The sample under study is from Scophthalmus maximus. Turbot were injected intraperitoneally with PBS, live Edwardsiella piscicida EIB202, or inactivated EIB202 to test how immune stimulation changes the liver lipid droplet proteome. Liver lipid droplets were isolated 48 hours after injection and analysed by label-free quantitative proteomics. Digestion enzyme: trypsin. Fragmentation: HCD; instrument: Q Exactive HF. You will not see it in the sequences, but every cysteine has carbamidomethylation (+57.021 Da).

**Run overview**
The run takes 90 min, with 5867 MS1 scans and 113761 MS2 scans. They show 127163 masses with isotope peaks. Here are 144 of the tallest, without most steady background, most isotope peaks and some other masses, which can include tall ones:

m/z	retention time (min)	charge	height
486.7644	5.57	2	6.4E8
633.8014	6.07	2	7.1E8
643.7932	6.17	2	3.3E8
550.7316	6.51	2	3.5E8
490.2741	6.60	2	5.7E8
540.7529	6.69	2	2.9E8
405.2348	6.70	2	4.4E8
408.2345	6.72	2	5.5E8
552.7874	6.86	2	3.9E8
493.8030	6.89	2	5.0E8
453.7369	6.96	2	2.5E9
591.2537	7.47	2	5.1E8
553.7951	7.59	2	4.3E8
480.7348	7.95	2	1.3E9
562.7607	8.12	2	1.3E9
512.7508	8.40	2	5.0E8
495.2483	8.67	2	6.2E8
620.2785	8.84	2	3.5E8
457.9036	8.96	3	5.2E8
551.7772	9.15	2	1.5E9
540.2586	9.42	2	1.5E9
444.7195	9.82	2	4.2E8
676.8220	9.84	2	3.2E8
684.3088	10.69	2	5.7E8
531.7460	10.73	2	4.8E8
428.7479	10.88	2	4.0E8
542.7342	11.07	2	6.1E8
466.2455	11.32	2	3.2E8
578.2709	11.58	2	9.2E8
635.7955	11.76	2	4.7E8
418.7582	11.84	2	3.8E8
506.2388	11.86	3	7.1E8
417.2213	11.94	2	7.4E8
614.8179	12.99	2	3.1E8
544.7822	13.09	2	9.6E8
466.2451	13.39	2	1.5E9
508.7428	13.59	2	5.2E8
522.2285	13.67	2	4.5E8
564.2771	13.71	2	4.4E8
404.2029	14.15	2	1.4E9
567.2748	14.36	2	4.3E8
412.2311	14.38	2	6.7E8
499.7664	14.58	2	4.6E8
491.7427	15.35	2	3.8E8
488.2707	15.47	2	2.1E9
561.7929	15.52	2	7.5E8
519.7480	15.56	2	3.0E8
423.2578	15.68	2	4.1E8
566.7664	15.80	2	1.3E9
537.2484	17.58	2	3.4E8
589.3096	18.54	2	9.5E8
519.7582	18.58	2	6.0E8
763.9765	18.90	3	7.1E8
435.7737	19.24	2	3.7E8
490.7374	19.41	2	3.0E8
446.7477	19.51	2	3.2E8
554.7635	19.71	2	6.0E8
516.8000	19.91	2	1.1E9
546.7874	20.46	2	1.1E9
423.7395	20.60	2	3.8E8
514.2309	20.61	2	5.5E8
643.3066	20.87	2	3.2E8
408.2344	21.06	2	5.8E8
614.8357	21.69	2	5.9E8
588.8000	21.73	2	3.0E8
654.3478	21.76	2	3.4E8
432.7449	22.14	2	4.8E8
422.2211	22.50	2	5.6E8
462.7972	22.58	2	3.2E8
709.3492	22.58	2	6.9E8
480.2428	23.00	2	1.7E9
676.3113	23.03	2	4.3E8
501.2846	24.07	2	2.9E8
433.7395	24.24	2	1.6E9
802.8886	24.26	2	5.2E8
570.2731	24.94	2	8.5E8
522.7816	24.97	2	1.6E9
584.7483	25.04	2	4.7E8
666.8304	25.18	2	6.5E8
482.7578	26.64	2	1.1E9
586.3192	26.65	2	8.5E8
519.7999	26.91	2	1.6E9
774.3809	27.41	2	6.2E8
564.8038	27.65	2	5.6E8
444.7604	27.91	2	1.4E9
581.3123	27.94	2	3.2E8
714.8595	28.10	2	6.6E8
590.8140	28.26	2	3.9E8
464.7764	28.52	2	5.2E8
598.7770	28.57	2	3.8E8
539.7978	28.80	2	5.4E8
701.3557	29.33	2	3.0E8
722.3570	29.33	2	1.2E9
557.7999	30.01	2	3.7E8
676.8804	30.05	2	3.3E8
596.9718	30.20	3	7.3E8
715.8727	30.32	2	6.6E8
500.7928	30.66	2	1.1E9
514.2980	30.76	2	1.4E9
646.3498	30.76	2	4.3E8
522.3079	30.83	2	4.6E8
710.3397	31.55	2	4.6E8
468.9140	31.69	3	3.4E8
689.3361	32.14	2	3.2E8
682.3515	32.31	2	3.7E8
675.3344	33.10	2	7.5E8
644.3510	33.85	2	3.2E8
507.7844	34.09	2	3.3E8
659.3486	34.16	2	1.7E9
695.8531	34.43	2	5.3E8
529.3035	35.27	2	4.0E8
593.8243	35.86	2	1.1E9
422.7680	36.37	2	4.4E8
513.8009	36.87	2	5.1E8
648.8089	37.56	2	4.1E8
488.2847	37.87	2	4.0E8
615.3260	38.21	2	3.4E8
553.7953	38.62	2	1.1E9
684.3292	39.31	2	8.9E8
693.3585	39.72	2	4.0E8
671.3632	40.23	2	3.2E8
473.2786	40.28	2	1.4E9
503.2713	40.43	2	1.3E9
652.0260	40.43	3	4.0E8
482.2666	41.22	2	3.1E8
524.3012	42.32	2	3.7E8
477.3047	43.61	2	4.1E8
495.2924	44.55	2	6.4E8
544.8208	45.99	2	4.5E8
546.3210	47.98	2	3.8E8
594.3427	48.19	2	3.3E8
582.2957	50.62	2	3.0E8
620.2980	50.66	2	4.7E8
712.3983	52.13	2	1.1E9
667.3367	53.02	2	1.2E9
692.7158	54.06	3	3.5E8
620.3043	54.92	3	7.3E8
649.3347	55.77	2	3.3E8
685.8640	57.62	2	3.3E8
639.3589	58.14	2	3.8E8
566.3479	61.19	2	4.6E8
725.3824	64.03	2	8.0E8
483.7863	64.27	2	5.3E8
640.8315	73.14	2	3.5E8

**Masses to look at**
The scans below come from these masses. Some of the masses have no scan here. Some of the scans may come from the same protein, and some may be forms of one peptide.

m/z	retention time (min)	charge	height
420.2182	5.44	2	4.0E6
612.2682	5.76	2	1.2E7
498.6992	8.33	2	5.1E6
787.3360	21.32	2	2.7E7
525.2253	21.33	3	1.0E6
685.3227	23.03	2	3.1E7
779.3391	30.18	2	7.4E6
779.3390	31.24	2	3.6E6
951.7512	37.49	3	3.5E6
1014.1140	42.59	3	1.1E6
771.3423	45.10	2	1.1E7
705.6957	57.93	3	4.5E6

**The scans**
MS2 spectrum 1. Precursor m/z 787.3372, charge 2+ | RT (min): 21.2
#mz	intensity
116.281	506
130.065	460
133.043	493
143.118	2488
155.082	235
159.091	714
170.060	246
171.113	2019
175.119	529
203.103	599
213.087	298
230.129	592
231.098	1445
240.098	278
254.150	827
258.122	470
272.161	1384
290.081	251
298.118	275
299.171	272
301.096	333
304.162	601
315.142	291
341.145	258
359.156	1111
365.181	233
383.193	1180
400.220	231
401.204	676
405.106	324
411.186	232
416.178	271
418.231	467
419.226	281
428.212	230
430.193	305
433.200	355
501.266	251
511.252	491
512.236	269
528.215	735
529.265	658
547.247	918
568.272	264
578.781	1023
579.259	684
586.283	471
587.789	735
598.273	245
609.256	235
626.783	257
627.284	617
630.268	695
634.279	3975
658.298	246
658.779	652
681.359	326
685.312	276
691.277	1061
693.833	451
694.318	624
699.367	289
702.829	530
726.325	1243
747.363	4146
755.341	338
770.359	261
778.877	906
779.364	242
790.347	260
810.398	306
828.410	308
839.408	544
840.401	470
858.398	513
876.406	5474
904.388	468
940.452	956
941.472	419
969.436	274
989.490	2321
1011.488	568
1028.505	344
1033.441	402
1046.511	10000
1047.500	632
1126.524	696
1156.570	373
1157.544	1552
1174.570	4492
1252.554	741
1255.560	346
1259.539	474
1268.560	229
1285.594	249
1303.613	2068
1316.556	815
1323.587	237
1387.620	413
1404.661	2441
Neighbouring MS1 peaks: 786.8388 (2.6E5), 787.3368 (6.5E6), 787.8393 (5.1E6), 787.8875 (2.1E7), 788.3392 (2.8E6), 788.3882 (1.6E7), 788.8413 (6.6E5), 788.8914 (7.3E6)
Peaks accounted for: imm W = 159.091, a2 = 230.129, b2 = 258.122, b3 = 315.142, y4 = 528.215, y10-CH4SO++ = 598.273, y11-CH4SO++ = 626.783, y5-CH4SO = 627.284, y10++ = 630.268, y11++ = 658.779, y5 = 691.277, precursor-CH4SO++ = 755.341, y6 = 790.347, y7 = 904.388, y8-CH4SO = 969.436, y8 = 1033.441, y11-CH4SO = 1252.554, y10 = 1259.539, y11 = 1316.556, y12-CH4SO = 1323.587
Peptide: WAGPEENVYSM[Oxidation]M[Oxidation]K
Reliability: 90%
Source protein: Phosphodiesterase (SMAX5B_020924, A0A2U9CXA0)
Probably co-isolated: AVTEQGLELSNEER (2+, m/z 787.89): b2 = 171.113, y1 = 175.119, b3 = 272.161, y2 = 304.162, b4 = 401.204, b5 = 529.265, y4 = 547.247, b6 = 586.283, y5 = 634.279, b7 = 699.367, y6 = 747.363, b8 = 828.410, y7 = 876.406, y8 = 989.490, y9 = 1046.511, y10 = 1174.570, y11 = 1303.613, y12 = 1404.661

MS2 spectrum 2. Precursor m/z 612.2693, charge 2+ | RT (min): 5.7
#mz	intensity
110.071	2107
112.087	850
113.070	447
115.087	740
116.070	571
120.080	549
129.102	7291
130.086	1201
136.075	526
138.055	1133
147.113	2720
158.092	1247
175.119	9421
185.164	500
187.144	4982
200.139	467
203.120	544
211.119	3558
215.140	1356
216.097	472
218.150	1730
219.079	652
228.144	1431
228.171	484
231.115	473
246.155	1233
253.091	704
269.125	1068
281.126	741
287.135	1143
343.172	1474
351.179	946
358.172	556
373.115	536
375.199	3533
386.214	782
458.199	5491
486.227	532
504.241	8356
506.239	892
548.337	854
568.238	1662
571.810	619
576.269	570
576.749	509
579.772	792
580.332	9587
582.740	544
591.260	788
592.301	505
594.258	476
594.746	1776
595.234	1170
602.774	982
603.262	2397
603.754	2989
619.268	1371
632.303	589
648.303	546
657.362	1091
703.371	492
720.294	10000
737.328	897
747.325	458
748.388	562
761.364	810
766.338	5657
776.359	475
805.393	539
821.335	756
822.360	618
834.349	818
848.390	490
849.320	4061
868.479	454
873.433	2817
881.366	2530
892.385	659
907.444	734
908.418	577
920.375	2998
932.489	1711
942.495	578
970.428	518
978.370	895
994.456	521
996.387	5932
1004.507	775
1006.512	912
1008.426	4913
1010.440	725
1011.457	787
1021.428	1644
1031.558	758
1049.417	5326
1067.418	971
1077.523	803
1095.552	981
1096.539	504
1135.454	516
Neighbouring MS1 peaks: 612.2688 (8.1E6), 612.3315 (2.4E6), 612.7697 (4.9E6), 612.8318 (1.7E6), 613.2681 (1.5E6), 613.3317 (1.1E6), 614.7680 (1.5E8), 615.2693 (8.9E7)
Peaks accounted for: imm R-NH3 = 112.087, imm F = 120.080, y1-NH3 = 158.092, y1 = 175.119, b2-NH3 = 211.119, b2 = 228.144, y2-NH3 = 287.135, b3 = 343.172, y3-NH3 = 358.172, y3 = 375.199, b4 = 458.199, y4-H2O = 486.227, y4 = 504.241, y9-NH3++ = 568.238, y9++ = 576.749, precursor-H2O++ = 603.262, precursor-NH3++ = 603.754, y5 = 619.268, b6 = 720.294, y6 = 766.338, y7 = 881.366, a8 = 892.385, b8 = 920.375, y8-H2O = 978.370, y8 = 996.387, a9 = 1021.428, b9 = 1049.417
Peptide: ARDDFDEAER
Reliability: 99%
Source protein: Phosphodiesterase (SMAX5B_020924, A0A2U9CXA0)

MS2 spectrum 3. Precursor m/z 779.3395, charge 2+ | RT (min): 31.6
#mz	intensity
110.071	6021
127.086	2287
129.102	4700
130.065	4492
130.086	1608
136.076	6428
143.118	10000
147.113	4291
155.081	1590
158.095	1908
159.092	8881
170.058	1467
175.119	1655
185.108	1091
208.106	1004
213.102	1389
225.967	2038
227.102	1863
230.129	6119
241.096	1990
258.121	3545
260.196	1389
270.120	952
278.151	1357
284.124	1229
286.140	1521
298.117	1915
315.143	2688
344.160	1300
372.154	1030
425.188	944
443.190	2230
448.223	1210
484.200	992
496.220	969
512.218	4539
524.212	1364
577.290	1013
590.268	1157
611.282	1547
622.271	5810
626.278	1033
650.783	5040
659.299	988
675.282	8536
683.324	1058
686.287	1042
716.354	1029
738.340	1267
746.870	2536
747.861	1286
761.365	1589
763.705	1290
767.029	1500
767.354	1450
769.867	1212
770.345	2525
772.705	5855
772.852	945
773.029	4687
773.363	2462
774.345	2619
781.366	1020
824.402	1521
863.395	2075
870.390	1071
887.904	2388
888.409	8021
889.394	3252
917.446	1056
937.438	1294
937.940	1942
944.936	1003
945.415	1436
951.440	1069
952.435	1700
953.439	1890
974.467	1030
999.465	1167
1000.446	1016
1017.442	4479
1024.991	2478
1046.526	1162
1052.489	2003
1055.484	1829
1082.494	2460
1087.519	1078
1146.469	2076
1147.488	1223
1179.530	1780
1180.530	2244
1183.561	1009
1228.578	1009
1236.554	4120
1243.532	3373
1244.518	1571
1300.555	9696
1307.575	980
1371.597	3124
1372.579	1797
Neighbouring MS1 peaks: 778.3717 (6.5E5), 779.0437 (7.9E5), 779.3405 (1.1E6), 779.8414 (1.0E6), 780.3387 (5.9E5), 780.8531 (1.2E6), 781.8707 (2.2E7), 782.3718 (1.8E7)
Compared with scan 1, the neutral mass is about 16.00 Da lighter. Shared peaks include scan 1's b2 and b3. Moved by the same mass: scan 1's y4 to 512.218, y5 to 675.282, y6 to 774.345, y7 to 888.409, y8 to 1017.442.
Peaks accounted for: int(GP-CO) = 127.086, y1-H2O = 129.102, y1-NH3 = 130.086, imm Y = 136.076, y1 = 147.113, int(GP) = 155.081, imm W = 159.092, int(PE) = 227.102, a2 = 230.129, b2 = 258.121, y2 = 278.151, int(GPE) = 284.124, b3 = 315.143, y3 = 425.188, y4-CH4SO = 448.223, y4 = 512.218, y10-CH4SO++ = 590.268, y5-CH4SO = 611.282, y10++ = 622.271, y11++ = 650.783, y5 = 675.282, y12++ = 686.287, precursor-H2O++ = 770.345, y6 = 774.345, y7-H2O = 870.390, y7 = 888.409, y8-CH4SO = 953.439, y8 = 1017.442, y9 = 1146.469, y10-CH4SO = 1179.530, y10-CH4SO isotope = 1180.530, y11-CH4SO = 1236.554, y10 = 1243.532, y11 = 1300.555, y12 = 1371.597
Peptide: WAGPEENVYSM[Oxidation]MK
Reliability: 90%
Alternative assignments: WAGPEENVYSMM[Oxidation]K (10%)
Source protein: Phosphodiesterase (SMAX5B_020924, A0A2U9CXA0)

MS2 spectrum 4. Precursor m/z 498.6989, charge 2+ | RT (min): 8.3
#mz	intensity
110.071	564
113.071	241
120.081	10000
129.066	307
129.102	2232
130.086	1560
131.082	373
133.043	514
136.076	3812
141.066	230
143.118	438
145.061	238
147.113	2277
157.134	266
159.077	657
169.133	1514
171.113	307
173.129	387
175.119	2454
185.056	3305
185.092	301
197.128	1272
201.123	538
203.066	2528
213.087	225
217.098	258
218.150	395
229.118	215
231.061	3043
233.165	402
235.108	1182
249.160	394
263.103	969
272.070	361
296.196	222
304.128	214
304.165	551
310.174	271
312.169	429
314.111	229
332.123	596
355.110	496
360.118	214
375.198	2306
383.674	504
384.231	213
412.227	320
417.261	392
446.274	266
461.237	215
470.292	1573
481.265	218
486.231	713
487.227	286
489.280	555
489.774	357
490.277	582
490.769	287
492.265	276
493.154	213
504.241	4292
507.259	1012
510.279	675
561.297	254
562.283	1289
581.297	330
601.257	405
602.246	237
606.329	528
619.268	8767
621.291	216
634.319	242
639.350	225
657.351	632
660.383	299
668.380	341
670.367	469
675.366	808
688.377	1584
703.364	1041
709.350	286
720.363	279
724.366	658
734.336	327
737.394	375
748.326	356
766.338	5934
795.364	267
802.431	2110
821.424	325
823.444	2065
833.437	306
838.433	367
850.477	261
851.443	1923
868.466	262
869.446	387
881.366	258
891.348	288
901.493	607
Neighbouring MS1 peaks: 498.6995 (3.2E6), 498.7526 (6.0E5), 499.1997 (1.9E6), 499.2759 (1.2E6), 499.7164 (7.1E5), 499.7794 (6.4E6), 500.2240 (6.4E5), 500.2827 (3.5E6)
Relative to scan 2, this peptide measures about 227.14 Da lighter. Recurring here: scan 2's y1, y3, y4, y5, y6 and y7. Moved by the same mass: that scan's b4 to 231.061 (b2 here), b6 to 493.154 (b4 here).
Peaks accounted for: imm F = 120.081, y1 = 175.119, a2 = 203.066, b2 = 231.061, int(DF-CO) = 235.108, int(DF) = 263.103, y2 = 304.165, b3-H2O = 360.118, y3 = 375.198, y6++ = 383.674, y4-H2O = 486.231, b4 = 493.154, y4 = 504.241, y5-H2O = 601.257, y5-NH3 = 602.246, y5 = 619.268, y6-H2O = 748.326, y6 = 766.338, y7 = 881.366
Peptide: DDFDEAER
Reliability: 99%
Source protein: Phosphodiesterase (SMAX5B_020924, A0A2U9CXA0)

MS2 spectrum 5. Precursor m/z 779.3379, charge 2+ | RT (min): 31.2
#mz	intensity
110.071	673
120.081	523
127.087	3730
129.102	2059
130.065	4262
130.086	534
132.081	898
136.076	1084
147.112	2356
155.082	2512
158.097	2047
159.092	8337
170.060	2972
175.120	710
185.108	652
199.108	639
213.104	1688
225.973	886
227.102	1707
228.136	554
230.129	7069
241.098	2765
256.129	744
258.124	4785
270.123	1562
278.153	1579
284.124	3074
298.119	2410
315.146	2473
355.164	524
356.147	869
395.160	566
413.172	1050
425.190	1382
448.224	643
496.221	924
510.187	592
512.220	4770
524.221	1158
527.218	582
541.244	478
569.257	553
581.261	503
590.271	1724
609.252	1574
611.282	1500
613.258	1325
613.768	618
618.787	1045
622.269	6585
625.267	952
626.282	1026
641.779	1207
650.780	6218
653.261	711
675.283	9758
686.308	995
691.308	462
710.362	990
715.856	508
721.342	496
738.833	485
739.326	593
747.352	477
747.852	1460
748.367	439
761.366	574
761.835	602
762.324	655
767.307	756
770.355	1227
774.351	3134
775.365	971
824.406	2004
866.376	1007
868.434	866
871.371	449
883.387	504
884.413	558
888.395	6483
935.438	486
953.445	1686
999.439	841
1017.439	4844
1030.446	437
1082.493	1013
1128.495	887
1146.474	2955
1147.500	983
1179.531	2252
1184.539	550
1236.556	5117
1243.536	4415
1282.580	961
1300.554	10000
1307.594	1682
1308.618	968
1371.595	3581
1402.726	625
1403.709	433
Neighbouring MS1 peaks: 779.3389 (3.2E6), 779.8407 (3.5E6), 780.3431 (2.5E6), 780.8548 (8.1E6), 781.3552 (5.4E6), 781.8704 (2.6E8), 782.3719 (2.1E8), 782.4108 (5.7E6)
The same precursor as scan 3 and at about the same time. Recurring here: scan 3's y7, y8, y9, y10, y10++, y11, y11++ and y12.
Peaks accounted for: int(GP-CO) = 127.087, y1-H2O = 129.102, y1-NH3 = 130.086, imm Y = 136.076, y1 = 147.112, int(GP) = 155.082, imm W = 159.092, int(PE-CO) = 199.108, int(PE) = 227.102, a2 = 230.129, b2 = 258.124, y2 = 278.153, int(GPE) = 284.124, b3 = 315.146, int(PEE) = 356.147, y3 = 425.190, y4-CH4SO = 448.224, y4 = 512.220, b5 = 541.244, int(PEENV) = 569.257, y10-CH4SO++ = 590.271, y5-CH4SO = 611.282, y10-H2O++ = 613.258, y10++ = 622.269, y11-H2O++ = 641.779, y11++ = 650.780, y5 = 675.283, b7-NH3 = 767.307, y6 = 774.351, b8-NH3 = 866.376, y7-NH3 = 871.371, b8 = 883.387, y7 = 888.395, y8-CH4SO = 953.445, y8 = 1017.439, y9 = 1146.474, y10-CH4SO = 1179.531, y11-CH4SO = 1236.556, y10 = 1243.536, y11 = 1300.554, y12-CH4SO = 1307.594, y12 = 1371.595
Peptide: WAGPEENVYSM[Oxidation]MK
Reliability: 95%
Alternative assignments: WAGPEENVYSMM[Oxidation]K (5%)
Source protein: Phosphodiesterase (SMAX5B_020924, A0A2U9CXA0)

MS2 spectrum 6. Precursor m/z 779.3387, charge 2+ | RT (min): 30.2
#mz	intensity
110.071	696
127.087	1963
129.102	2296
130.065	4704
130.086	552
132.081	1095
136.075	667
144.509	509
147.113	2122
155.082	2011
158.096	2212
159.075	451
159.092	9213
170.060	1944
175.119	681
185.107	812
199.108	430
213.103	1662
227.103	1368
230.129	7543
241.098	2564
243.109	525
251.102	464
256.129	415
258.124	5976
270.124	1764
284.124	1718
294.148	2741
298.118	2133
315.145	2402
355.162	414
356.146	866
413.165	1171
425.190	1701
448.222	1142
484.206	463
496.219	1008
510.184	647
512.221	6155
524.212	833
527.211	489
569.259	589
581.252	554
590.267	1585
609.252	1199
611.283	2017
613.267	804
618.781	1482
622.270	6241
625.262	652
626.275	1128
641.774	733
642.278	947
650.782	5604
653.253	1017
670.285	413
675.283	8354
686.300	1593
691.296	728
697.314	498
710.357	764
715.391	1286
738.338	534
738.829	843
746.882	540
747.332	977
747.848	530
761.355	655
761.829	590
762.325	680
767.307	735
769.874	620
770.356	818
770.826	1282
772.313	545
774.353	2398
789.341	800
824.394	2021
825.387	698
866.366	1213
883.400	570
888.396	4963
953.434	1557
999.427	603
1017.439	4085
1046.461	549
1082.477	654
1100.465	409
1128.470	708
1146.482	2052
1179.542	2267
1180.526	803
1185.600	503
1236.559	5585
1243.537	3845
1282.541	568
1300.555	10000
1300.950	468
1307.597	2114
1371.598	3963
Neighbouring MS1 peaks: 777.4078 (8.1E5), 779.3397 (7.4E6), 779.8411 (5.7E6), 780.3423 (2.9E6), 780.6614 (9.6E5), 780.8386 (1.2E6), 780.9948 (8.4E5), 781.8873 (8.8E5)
Same precursor as scan 3. A modification may sit on another residue here, which would move the fragments between the two sites. The peaks in common include scan 3's y8, y9, y10, y10++, y11, y11++, y12 and y12++.
Peaks accounted for: int(GP-CO) = 127.087, y1-H2O = 129.102, y1-NH3 = 130.086, imm Y = 136.075, y1 = 147.113, int(GP) = 155.082, imm W = 159.092, int(PE-CO) = 199.108, int(PE) = 227.103, a2 = 230.129, int(YS) = 251.102, b2 = 258.124, int(GPE) = 284.124, y2 = 294.148, b3 = 315.145, int(AGPE) = 355.162, int(PEE) = 356.146, int(GPEE) = 413.165, y3 = 425.190, y4-CH4SO = 448.222, y4 = 512.221, int(PEENV) = 569.259, y10-CH4SO++ = 590.267, y5-CH4SO = 611.283, y10-H2O++ = 613.267, y11-CH4SO++ = 618.781, y10++ = 622.270, y11-H2O++ = 641.774, y11-H2O++ isotope = 642.278, y11++ = 650.782, b6 = 670.285, y5 = 675.283, y12++ = 686.300, y6-CH4SO = 710.357, b7-NH3 = 767.307, precursor-NH3++ = 770.826, y6 = 774.353, y7-CH4SO = 824.394, b8-NH3 = 866.366, b8 = 883.400, y7 = 888.396, y8-CH4SO = 953.434, y8-H2O = 999.427, y8 = 1017.439, b9 = 1046.461, y9-CH4SO = 1082.477, y9-H2O = 1128.470, y9 = 1146.482, y10-CH4SO = 1179.542, y11-CH4SO = 1236.559, y10 = 1243.537, y11-H2O = 1282.541, y11 = 1300.555, y12-CH4SO = 1307.597, y12 = 1371.598
Peptide: WAGPEENVYSMM[Oxidation]K
Reliability: 95%
Source protein: Phosphodiesterase (SMAX5B_020924, A0A2U9CXA0)

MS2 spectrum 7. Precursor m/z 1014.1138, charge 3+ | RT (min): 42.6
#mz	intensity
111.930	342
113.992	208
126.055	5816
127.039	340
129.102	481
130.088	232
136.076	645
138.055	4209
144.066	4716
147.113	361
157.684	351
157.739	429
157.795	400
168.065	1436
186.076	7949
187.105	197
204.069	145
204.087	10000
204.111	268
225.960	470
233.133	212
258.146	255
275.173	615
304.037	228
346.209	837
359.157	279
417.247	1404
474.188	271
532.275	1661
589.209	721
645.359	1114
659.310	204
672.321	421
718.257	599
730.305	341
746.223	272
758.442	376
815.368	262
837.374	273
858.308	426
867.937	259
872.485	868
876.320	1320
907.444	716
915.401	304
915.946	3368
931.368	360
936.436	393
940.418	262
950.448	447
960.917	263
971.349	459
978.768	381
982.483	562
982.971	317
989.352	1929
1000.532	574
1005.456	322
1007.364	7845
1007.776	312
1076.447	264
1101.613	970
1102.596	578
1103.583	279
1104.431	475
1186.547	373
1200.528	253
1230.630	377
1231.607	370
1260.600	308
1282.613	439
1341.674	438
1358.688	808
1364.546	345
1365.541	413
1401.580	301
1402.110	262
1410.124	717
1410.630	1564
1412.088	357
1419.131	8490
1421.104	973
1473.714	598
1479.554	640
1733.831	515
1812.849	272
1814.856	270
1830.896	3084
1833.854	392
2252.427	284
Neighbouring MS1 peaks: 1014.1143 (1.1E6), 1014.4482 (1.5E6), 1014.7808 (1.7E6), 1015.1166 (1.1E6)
Peaks accounted for: y1-H2O = 129.102, y1-NH3 = 130.088, imm Y = 136.076, oxonium HexNAc fragment = 138.055, oxonium HexNAc fragment = 144.066, y1 = 147.113, oxonium HexNAc-2H2O = 168.065, oxonium HexNAc-H2O = 186.076, oxonium HexNAc = 204.087, y2-NH3 = 258.146, y2 = 275.173, y3 = 346.209, b3 = 359.157, y4 = 417.247, b4 = 474.188, y5 = 532.275, b5 = 589.209, y6 = 645.359, b6 = 718.257, int(PPYDQE) = 730.305, y7 = 758.442, b8-H2O = 858.308, y8 = 872.485, b8 = 876.320, y16-NH3++ = 907.444, y16++ = 915.946, b9-H2O = 989.352, y9 = 1000.532, b9 = 1007.364, b10 = 1104.431, y11 = 1230.630, y12-NH3 = 1341.674, y12 = 1358.688, b12 = 1364.546, b12 isotope = 1365.541, Y0++ = 1419.131, y13 = 1473.714, b13 = 1479.554, y15 = 1733.831, y16-H2O = 1812.849, y16 = 1830.896
Peptide: KDDDDEGTMPPYDQETQNLIDAAQK with O-linked sugar of composition HexNAc1 (+203.079 Da) (unlocalised)
Reliability: 90%
Source protein: Phosphodiesterase (SMAX5B_020924, A0A2U9CXA0)

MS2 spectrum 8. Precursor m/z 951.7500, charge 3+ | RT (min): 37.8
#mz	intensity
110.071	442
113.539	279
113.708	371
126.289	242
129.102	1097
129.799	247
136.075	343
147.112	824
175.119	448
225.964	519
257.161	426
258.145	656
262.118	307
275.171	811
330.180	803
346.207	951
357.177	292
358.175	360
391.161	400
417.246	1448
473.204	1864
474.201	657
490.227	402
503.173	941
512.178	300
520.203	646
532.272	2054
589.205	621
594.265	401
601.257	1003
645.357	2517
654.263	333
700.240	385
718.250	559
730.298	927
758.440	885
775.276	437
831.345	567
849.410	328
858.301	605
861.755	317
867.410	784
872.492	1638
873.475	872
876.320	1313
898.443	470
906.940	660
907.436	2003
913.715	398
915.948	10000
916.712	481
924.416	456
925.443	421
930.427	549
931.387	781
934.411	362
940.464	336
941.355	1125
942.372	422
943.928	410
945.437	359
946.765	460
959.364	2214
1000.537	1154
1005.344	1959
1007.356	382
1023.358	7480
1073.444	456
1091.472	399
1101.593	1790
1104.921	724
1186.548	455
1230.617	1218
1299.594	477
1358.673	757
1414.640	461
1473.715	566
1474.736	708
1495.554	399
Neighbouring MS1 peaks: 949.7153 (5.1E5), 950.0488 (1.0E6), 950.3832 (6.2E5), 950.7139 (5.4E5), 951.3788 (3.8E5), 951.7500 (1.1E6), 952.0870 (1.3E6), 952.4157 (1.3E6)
Peaks accounted for: y1-H2O = 129.102, imm Y = 136.075, y1 = 147.112, y2-H2O = 257.161, y2-NH3 = 258.145, y2 = 275.171, y3 = 346.207, int(PPY) = 358.175, y4 = 417.246, int(PPYD) = 473.204, b9-H2O++ = 503.173, b9++ = 512.178, y5 = 532.272, b5 = 589.205, int(PPYDQ) = 601.257, y6 = 645.357, b6-H2O = 700.240, b6 = 718.250, int(PPYDQE) = 730.298, y7 = 758.440, b7 = 775.276, b8-H2O = 858.301, y15++ = 867.410, y8 = 872.492, b8 = 876.320, y16-H2O++ = 906.940, y16-NH3++ = 907.436, y16++ = 915.948, b9-CH4SO = 959.364, y9 = 1000.537, b9-H2O = 1005.344, b9 = 1023.358, y10 = 1101.593, y11 = 1230.617, y12 = 1358.673, y13 = 1473.715, b13 = 1495.554
Peptide: KDDDDEGTM[Oxidation]PPYDQETQNLIDAAQK
Reliability: 99%
Source protein: Phosphodiesterase (SMAX5B_020924, A0A2U9CXA0)

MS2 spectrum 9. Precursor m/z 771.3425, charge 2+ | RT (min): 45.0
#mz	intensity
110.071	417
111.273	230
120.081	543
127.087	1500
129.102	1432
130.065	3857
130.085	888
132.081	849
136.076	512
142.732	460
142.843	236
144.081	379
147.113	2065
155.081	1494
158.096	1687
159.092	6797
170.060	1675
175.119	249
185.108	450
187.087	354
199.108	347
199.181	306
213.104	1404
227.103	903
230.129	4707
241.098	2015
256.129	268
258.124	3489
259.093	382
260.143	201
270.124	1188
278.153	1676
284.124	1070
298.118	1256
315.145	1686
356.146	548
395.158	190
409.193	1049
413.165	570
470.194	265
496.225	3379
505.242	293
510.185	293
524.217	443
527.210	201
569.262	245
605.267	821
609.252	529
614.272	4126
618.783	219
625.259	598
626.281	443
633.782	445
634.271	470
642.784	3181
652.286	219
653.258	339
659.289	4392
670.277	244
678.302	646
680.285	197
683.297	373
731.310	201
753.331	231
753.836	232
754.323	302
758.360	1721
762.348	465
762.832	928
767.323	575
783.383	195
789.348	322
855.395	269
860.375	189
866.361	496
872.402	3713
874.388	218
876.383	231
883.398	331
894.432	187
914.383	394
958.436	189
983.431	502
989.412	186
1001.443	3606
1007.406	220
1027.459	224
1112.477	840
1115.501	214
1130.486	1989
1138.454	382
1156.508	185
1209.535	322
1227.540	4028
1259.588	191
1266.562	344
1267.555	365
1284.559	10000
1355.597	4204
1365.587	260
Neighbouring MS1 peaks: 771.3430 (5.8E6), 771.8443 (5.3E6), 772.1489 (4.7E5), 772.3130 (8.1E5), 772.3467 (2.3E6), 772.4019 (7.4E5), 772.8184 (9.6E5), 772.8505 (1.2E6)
Against scan 5, the neutral mass is about 15.99 Da lighter. The peaks in common include scan 5's b2, b3, b8, y1 and y2. Shifted by that mass: scan 5's y3 to 409.193, y4 to 496.225, y5 to 659.289, y6 to 758.360, y7 to 872.402.
Peaks accounted for: int(GP-CO) = 127.087, y1-H2O = 129.102, y1-NH3 = 130.085, imm Y = 136.076, y1 = 147.113, int(GP) = 155.081, imm W = 159.092, int(PE-CO) = 199.108, int(PE) = 227.103, a2 = 230.129, b2 = 258.124, int(EE) = 259.093, y2-H2O = 260.143, y2 = 278.153, int(GPE) = 284.124, b3 = 315.145, int(PEE) = 356.146, y3 = 409.193, int(GPEE) = 413.165, y4 = 496.225, y10-H2O++ = 605.267, y10++ = 614.272, y11-H2O++ = 633.782, y11-NH3++ = 634.271, y11++ = 642.784, y5 = 659.289, b6 = 670.277, y12++ = 678.302, y6 = 758.360, precursor-NH3++ = 762.832, a8 = 855.395, b8-NH3 = 866.361, y7 = 872.402, b8 = 883.398, y8-H2O = 983.431, y8 = 1001.443, y9-H2O = 1112.477, y9 = 1130.486, y10-H2O = 1209.535, y10 = 1227.540, y11 = 1284.559, y12 = 1355.597
Peptide: WAGPEENVYSMMK
Reliability: 99%
Source protein: Phosphodiesterase (SMAX5B_020924, A0A2U9CXA0)

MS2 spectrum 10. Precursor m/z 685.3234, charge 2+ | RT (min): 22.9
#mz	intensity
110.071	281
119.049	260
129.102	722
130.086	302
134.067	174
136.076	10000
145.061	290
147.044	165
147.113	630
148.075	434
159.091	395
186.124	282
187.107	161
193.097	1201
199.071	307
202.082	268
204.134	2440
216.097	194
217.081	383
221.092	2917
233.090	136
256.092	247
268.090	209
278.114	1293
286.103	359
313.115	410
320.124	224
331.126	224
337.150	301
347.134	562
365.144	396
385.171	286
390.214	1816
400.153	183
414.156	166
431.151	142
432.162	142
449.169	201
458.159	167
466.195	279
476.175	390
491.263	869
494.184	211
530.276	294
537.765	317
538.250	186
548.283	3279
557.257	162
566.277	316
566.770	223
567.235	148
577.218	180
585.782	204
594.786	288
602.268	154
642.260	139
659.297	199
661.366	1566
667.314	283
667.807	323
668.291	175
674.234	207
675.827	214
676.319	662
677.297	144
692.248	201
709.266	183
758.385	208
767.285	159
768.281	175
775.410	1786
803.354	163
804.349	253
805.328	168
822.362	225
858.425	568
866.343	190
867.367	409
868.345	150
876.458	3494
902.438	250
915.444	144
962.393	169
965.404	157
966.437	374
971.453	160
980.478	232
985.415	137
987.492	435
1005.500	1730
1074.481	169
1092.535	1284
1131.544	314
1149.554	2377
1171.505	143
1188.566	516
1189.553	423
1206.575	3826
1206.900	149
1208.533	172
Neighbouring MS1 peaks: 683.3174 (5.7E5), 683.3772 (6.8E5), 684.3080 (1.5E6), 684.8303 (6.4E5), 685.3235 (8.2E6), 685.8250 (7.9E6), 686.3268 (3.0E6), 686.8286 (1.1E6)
Peaks accounted for: y1-H2O = 129.102, y1-NH3 = 130.086, imm Y = 136.076, int(GS) = 145.061, y1 = 147.113, imm W = 159.091, y2-H2O = 186.124, y2-NH3 = 187.107, a2 = 193.097, int(SE-H2O) = 199.071, int(GGS) = 202.082, y2 = 204.134, int(TN) = 216.097, int(SE) = 217.081, b2 = 221.092, b3 = 278.114, int(GGSE) = 331.126, a4 = 337.150, b4-H2O = 347.134, b4 = 365.144, y3 = 390.214, a5 = 466.195, b5-H2O = 476.175, y4 = 491.263, b5 = 494.184, y5-H2O = 530.276, y10-H2O++ = 537.765, y5 = 548.283, y11-H2O++ = 566.277, y11-NH3++ = 566.770, y12-H2O++ = 594.786, y6 = 661.366, precursor-H2O++ = 676.319, b7-NH3 = 692.248, y7-NH3 = 758.385, y7 = 775.410, b8-H2O = 804.349, b8 = 822.362, y8 = 876.458, y9-H2O = 987.492, y9 = 1005.500, y10 = 1092.535, y11-H2O = 1131.544, y11 = 1149.554, y12-H2O = 1188.566, y12-NH3 = 1189.553, y12 = 1206.575
Peptide: YGGSETNLGTWGK
Reliability: 99%
Source protein: Phosphodiesterase (SMAX5B_020924, A0A2U9CXA0)

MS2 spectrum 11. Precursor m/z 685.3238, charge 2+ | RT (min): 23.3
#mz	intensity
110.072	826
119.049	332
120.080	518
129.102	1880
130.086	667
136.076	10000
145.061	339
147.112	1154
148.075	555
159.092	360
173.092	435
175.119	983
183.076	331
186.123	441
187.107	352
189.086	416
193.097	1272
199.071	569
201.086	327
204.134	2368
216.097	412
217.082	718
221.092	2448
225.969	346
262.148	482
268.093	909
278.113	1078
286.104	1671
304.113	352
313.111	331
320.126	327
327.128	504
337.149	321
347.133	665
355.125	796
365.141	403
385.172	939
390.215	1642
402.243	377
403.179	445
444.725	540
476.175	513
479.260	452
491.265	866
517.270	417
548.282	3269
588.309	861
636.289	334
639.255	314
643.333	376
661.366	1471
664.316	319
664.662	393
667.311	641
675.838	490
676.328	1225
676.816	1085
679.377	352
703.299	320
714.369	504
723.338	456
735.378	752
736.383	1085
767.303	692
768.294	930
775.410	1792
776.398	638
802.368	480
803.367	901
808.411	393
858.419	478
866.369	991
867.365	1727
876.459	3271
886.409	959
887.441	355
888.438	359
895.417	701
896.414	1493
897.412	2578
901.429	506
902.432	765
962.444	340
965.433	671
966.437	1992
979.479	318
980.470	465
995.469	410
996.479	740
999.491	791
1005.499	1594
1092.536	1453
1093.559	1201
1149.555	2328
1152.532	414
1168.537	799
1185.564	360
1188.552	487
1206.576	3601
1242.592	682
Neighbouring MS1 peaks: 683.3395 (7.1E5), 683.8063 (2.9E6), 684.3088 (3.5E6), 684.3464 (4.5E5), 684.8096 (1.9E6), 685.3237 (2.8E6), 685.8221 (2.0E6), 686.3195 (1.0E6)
Same precursor as scan 10 and at about the same time. The peaks in common include scan 10's y5, y6, y7, y8, y9, y10, y11 and y12.
Peaks accounted for: y1-H2O = 129.102, y1-NH3 = 130.086, imm Y = 136.076, int(GS) = 145.061, y1 = 147.112, imm W = 159.092, y2-H2O = 186.123, y2-NH3 = 187.107, a2 = 193.097, y2 = 204.134, int(TN) = 216.097, b2 = 221.092, b3 = 278.113, a4 = 337.149, b4-H2O = 347.133, b4 = 365.141, y3 = 390.215, b5-H2O = 476.175, y4 = 491.265, y5 = 548.282, y6 = 661.366, precursor-NH3++ = 676.816, y7 = 775.410, y8 = 876.459, y9 = 1005.499, y10 = 1092.536, y11 = 1149.555, y12-H2O = 1188.552, y12 = 1206.576
Peptide: YGGSETNLGTWGK
Reliability: 99%
Source protein: Phosphodiesterase (SMAX5B_020924, A0A2U9CXA0)
Probably co-isolated: DTSVVVEM[Oxidation]DNSR (2+, m/z 684.31): y1 = 175.119, b2 = 217.082, b3 = 304.113, b4 = 403.179, y6 = 767.303, y7 = 866.369, y8 = 965.433

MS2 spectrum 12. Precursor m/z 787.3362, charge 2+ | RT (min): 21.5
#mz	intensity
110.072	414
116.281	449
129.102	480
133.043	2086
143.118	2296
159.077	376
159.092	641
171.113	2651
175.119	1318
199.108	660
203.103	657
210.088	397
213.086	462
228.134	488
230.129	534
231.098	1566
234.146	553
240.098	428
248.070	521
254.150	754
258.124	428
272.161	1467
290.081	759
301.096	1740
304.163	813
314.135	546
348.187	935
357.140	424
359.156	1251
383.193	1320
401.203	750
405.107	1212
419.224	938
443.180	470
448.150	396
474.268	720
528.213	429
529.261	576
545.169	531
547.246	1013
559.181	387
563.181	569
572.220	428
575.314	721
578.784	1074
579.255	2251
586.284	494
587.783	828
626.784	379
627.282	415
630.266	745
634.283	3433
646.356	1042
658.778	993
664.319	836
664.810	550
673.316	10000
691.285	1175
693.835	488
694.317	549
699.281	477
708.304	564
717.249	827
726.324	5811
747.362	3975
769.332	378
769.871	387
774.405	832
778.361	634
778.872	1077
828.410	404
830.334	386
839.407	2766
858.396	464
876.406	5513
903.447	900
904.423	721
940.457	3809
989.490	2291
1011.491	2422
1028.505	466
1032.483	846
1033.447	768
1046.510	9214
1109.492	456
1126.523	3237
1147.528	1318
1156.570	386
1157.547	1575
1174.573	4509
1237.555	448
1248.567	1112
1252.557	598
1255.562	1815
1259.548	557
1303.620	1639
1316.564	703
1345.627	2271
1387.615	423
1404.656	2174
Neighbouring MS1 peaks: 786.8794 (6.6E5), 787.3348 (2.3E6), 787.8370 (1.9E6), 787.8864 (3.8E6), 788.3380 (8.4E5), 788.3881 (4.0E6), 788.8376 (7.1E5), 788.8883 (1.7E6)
Peaks accounted for: y1-H2O = 129.102, imm C(cam) = 133.043, b2 = 159.077, y2 = 234.146, b3-H2O = 301.096, y3 = 348.187, int(CED) = 405.107, y4 = 419.224, b4 = 448.150, b5-H2O = 545.169, b5 = 563.181, y5 = 579.255, y12++ = 708.304, b7-H2O = 717.249, y6 = 726.324, b8-H2O = 830.334, y7 = 839.407, y8 = 940.457, y9 = 1011.491, y10-NH3 = 1109.492, y10 = 1126.523, y11-H2O = 1237.555, y11 = 1255.562
Peptide: ASCEDATIFCANSK
Reliability: 90%
Probably co-isolated: AVTEQGLELSNEER (2+, m/z 787.89): b2 = 171.113, y1 = 175.119, b3 = 272.161, y2 = 304.163, b4 = 401.203, b5 = 529.261, y4 = 547.246, b6 = 586.284, y5 = 634.283, y6 = 747.362, b8 = 828.410, y7 = 876.406, y8 = 989.490, y9 = 1046.510, y10 = 1174.573, y11 = 1303.620, y12 = 1404.656

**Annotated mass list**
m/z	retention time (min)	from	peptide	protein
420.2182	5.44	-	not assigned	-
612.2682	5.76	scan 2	ARDDFDEAER	Phosphodiesterase (A0A2U9CXA0)
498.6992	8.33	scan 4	DDFDEAER	Phosphodiesterase (A0A2U9CXA0)
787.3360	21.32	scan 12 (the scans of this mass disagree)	ASCEDATIFCANSK	-
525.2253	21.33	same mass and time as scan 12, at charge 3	ASCEDATIFCANSK	-
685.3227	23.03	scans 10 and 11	YGGSETNLGTWGK	Phosphodiesterase (A0A2U9CXA0)
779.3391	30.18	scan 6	WAGPEENVYSMM[Oxidation]K	Phosphodiesterase (A0A2U9CXA0)
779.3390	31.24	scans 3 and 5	WAGPEENVYSM[Oxidation]MK (site uncertain)	Phosphodiesterase (A0A2U9CXA0)
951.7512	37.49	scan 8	KDDDDEGTM[Oxidation]PPYDQETQNLIDAAQK	Phosphodiesterase (A0A2U9CXA0)
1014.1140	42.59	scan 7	KDDDDEGTMPPYDQETQNLIDAAQK plus O-linked sugar of composition HexNAc1 (+203.079 Da), site not determined	Phosphodiesterase (A0A2U9CXA0)
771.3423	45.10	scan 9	WAGPEENVYSMMK	Phosphodiesterase (A0A2U9CXA0)
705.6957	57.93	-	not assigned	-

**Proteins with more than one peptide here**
- Scans 1, 2, 3, 4, 5, 6, 7, 8, 9, 10 and 11: 5 peptides of Phosphodiesterase (SMAX5B_020924, A0A2U9CXA0). These scans cover residues 997-1031 and 1088-1113 of its 1177 residues.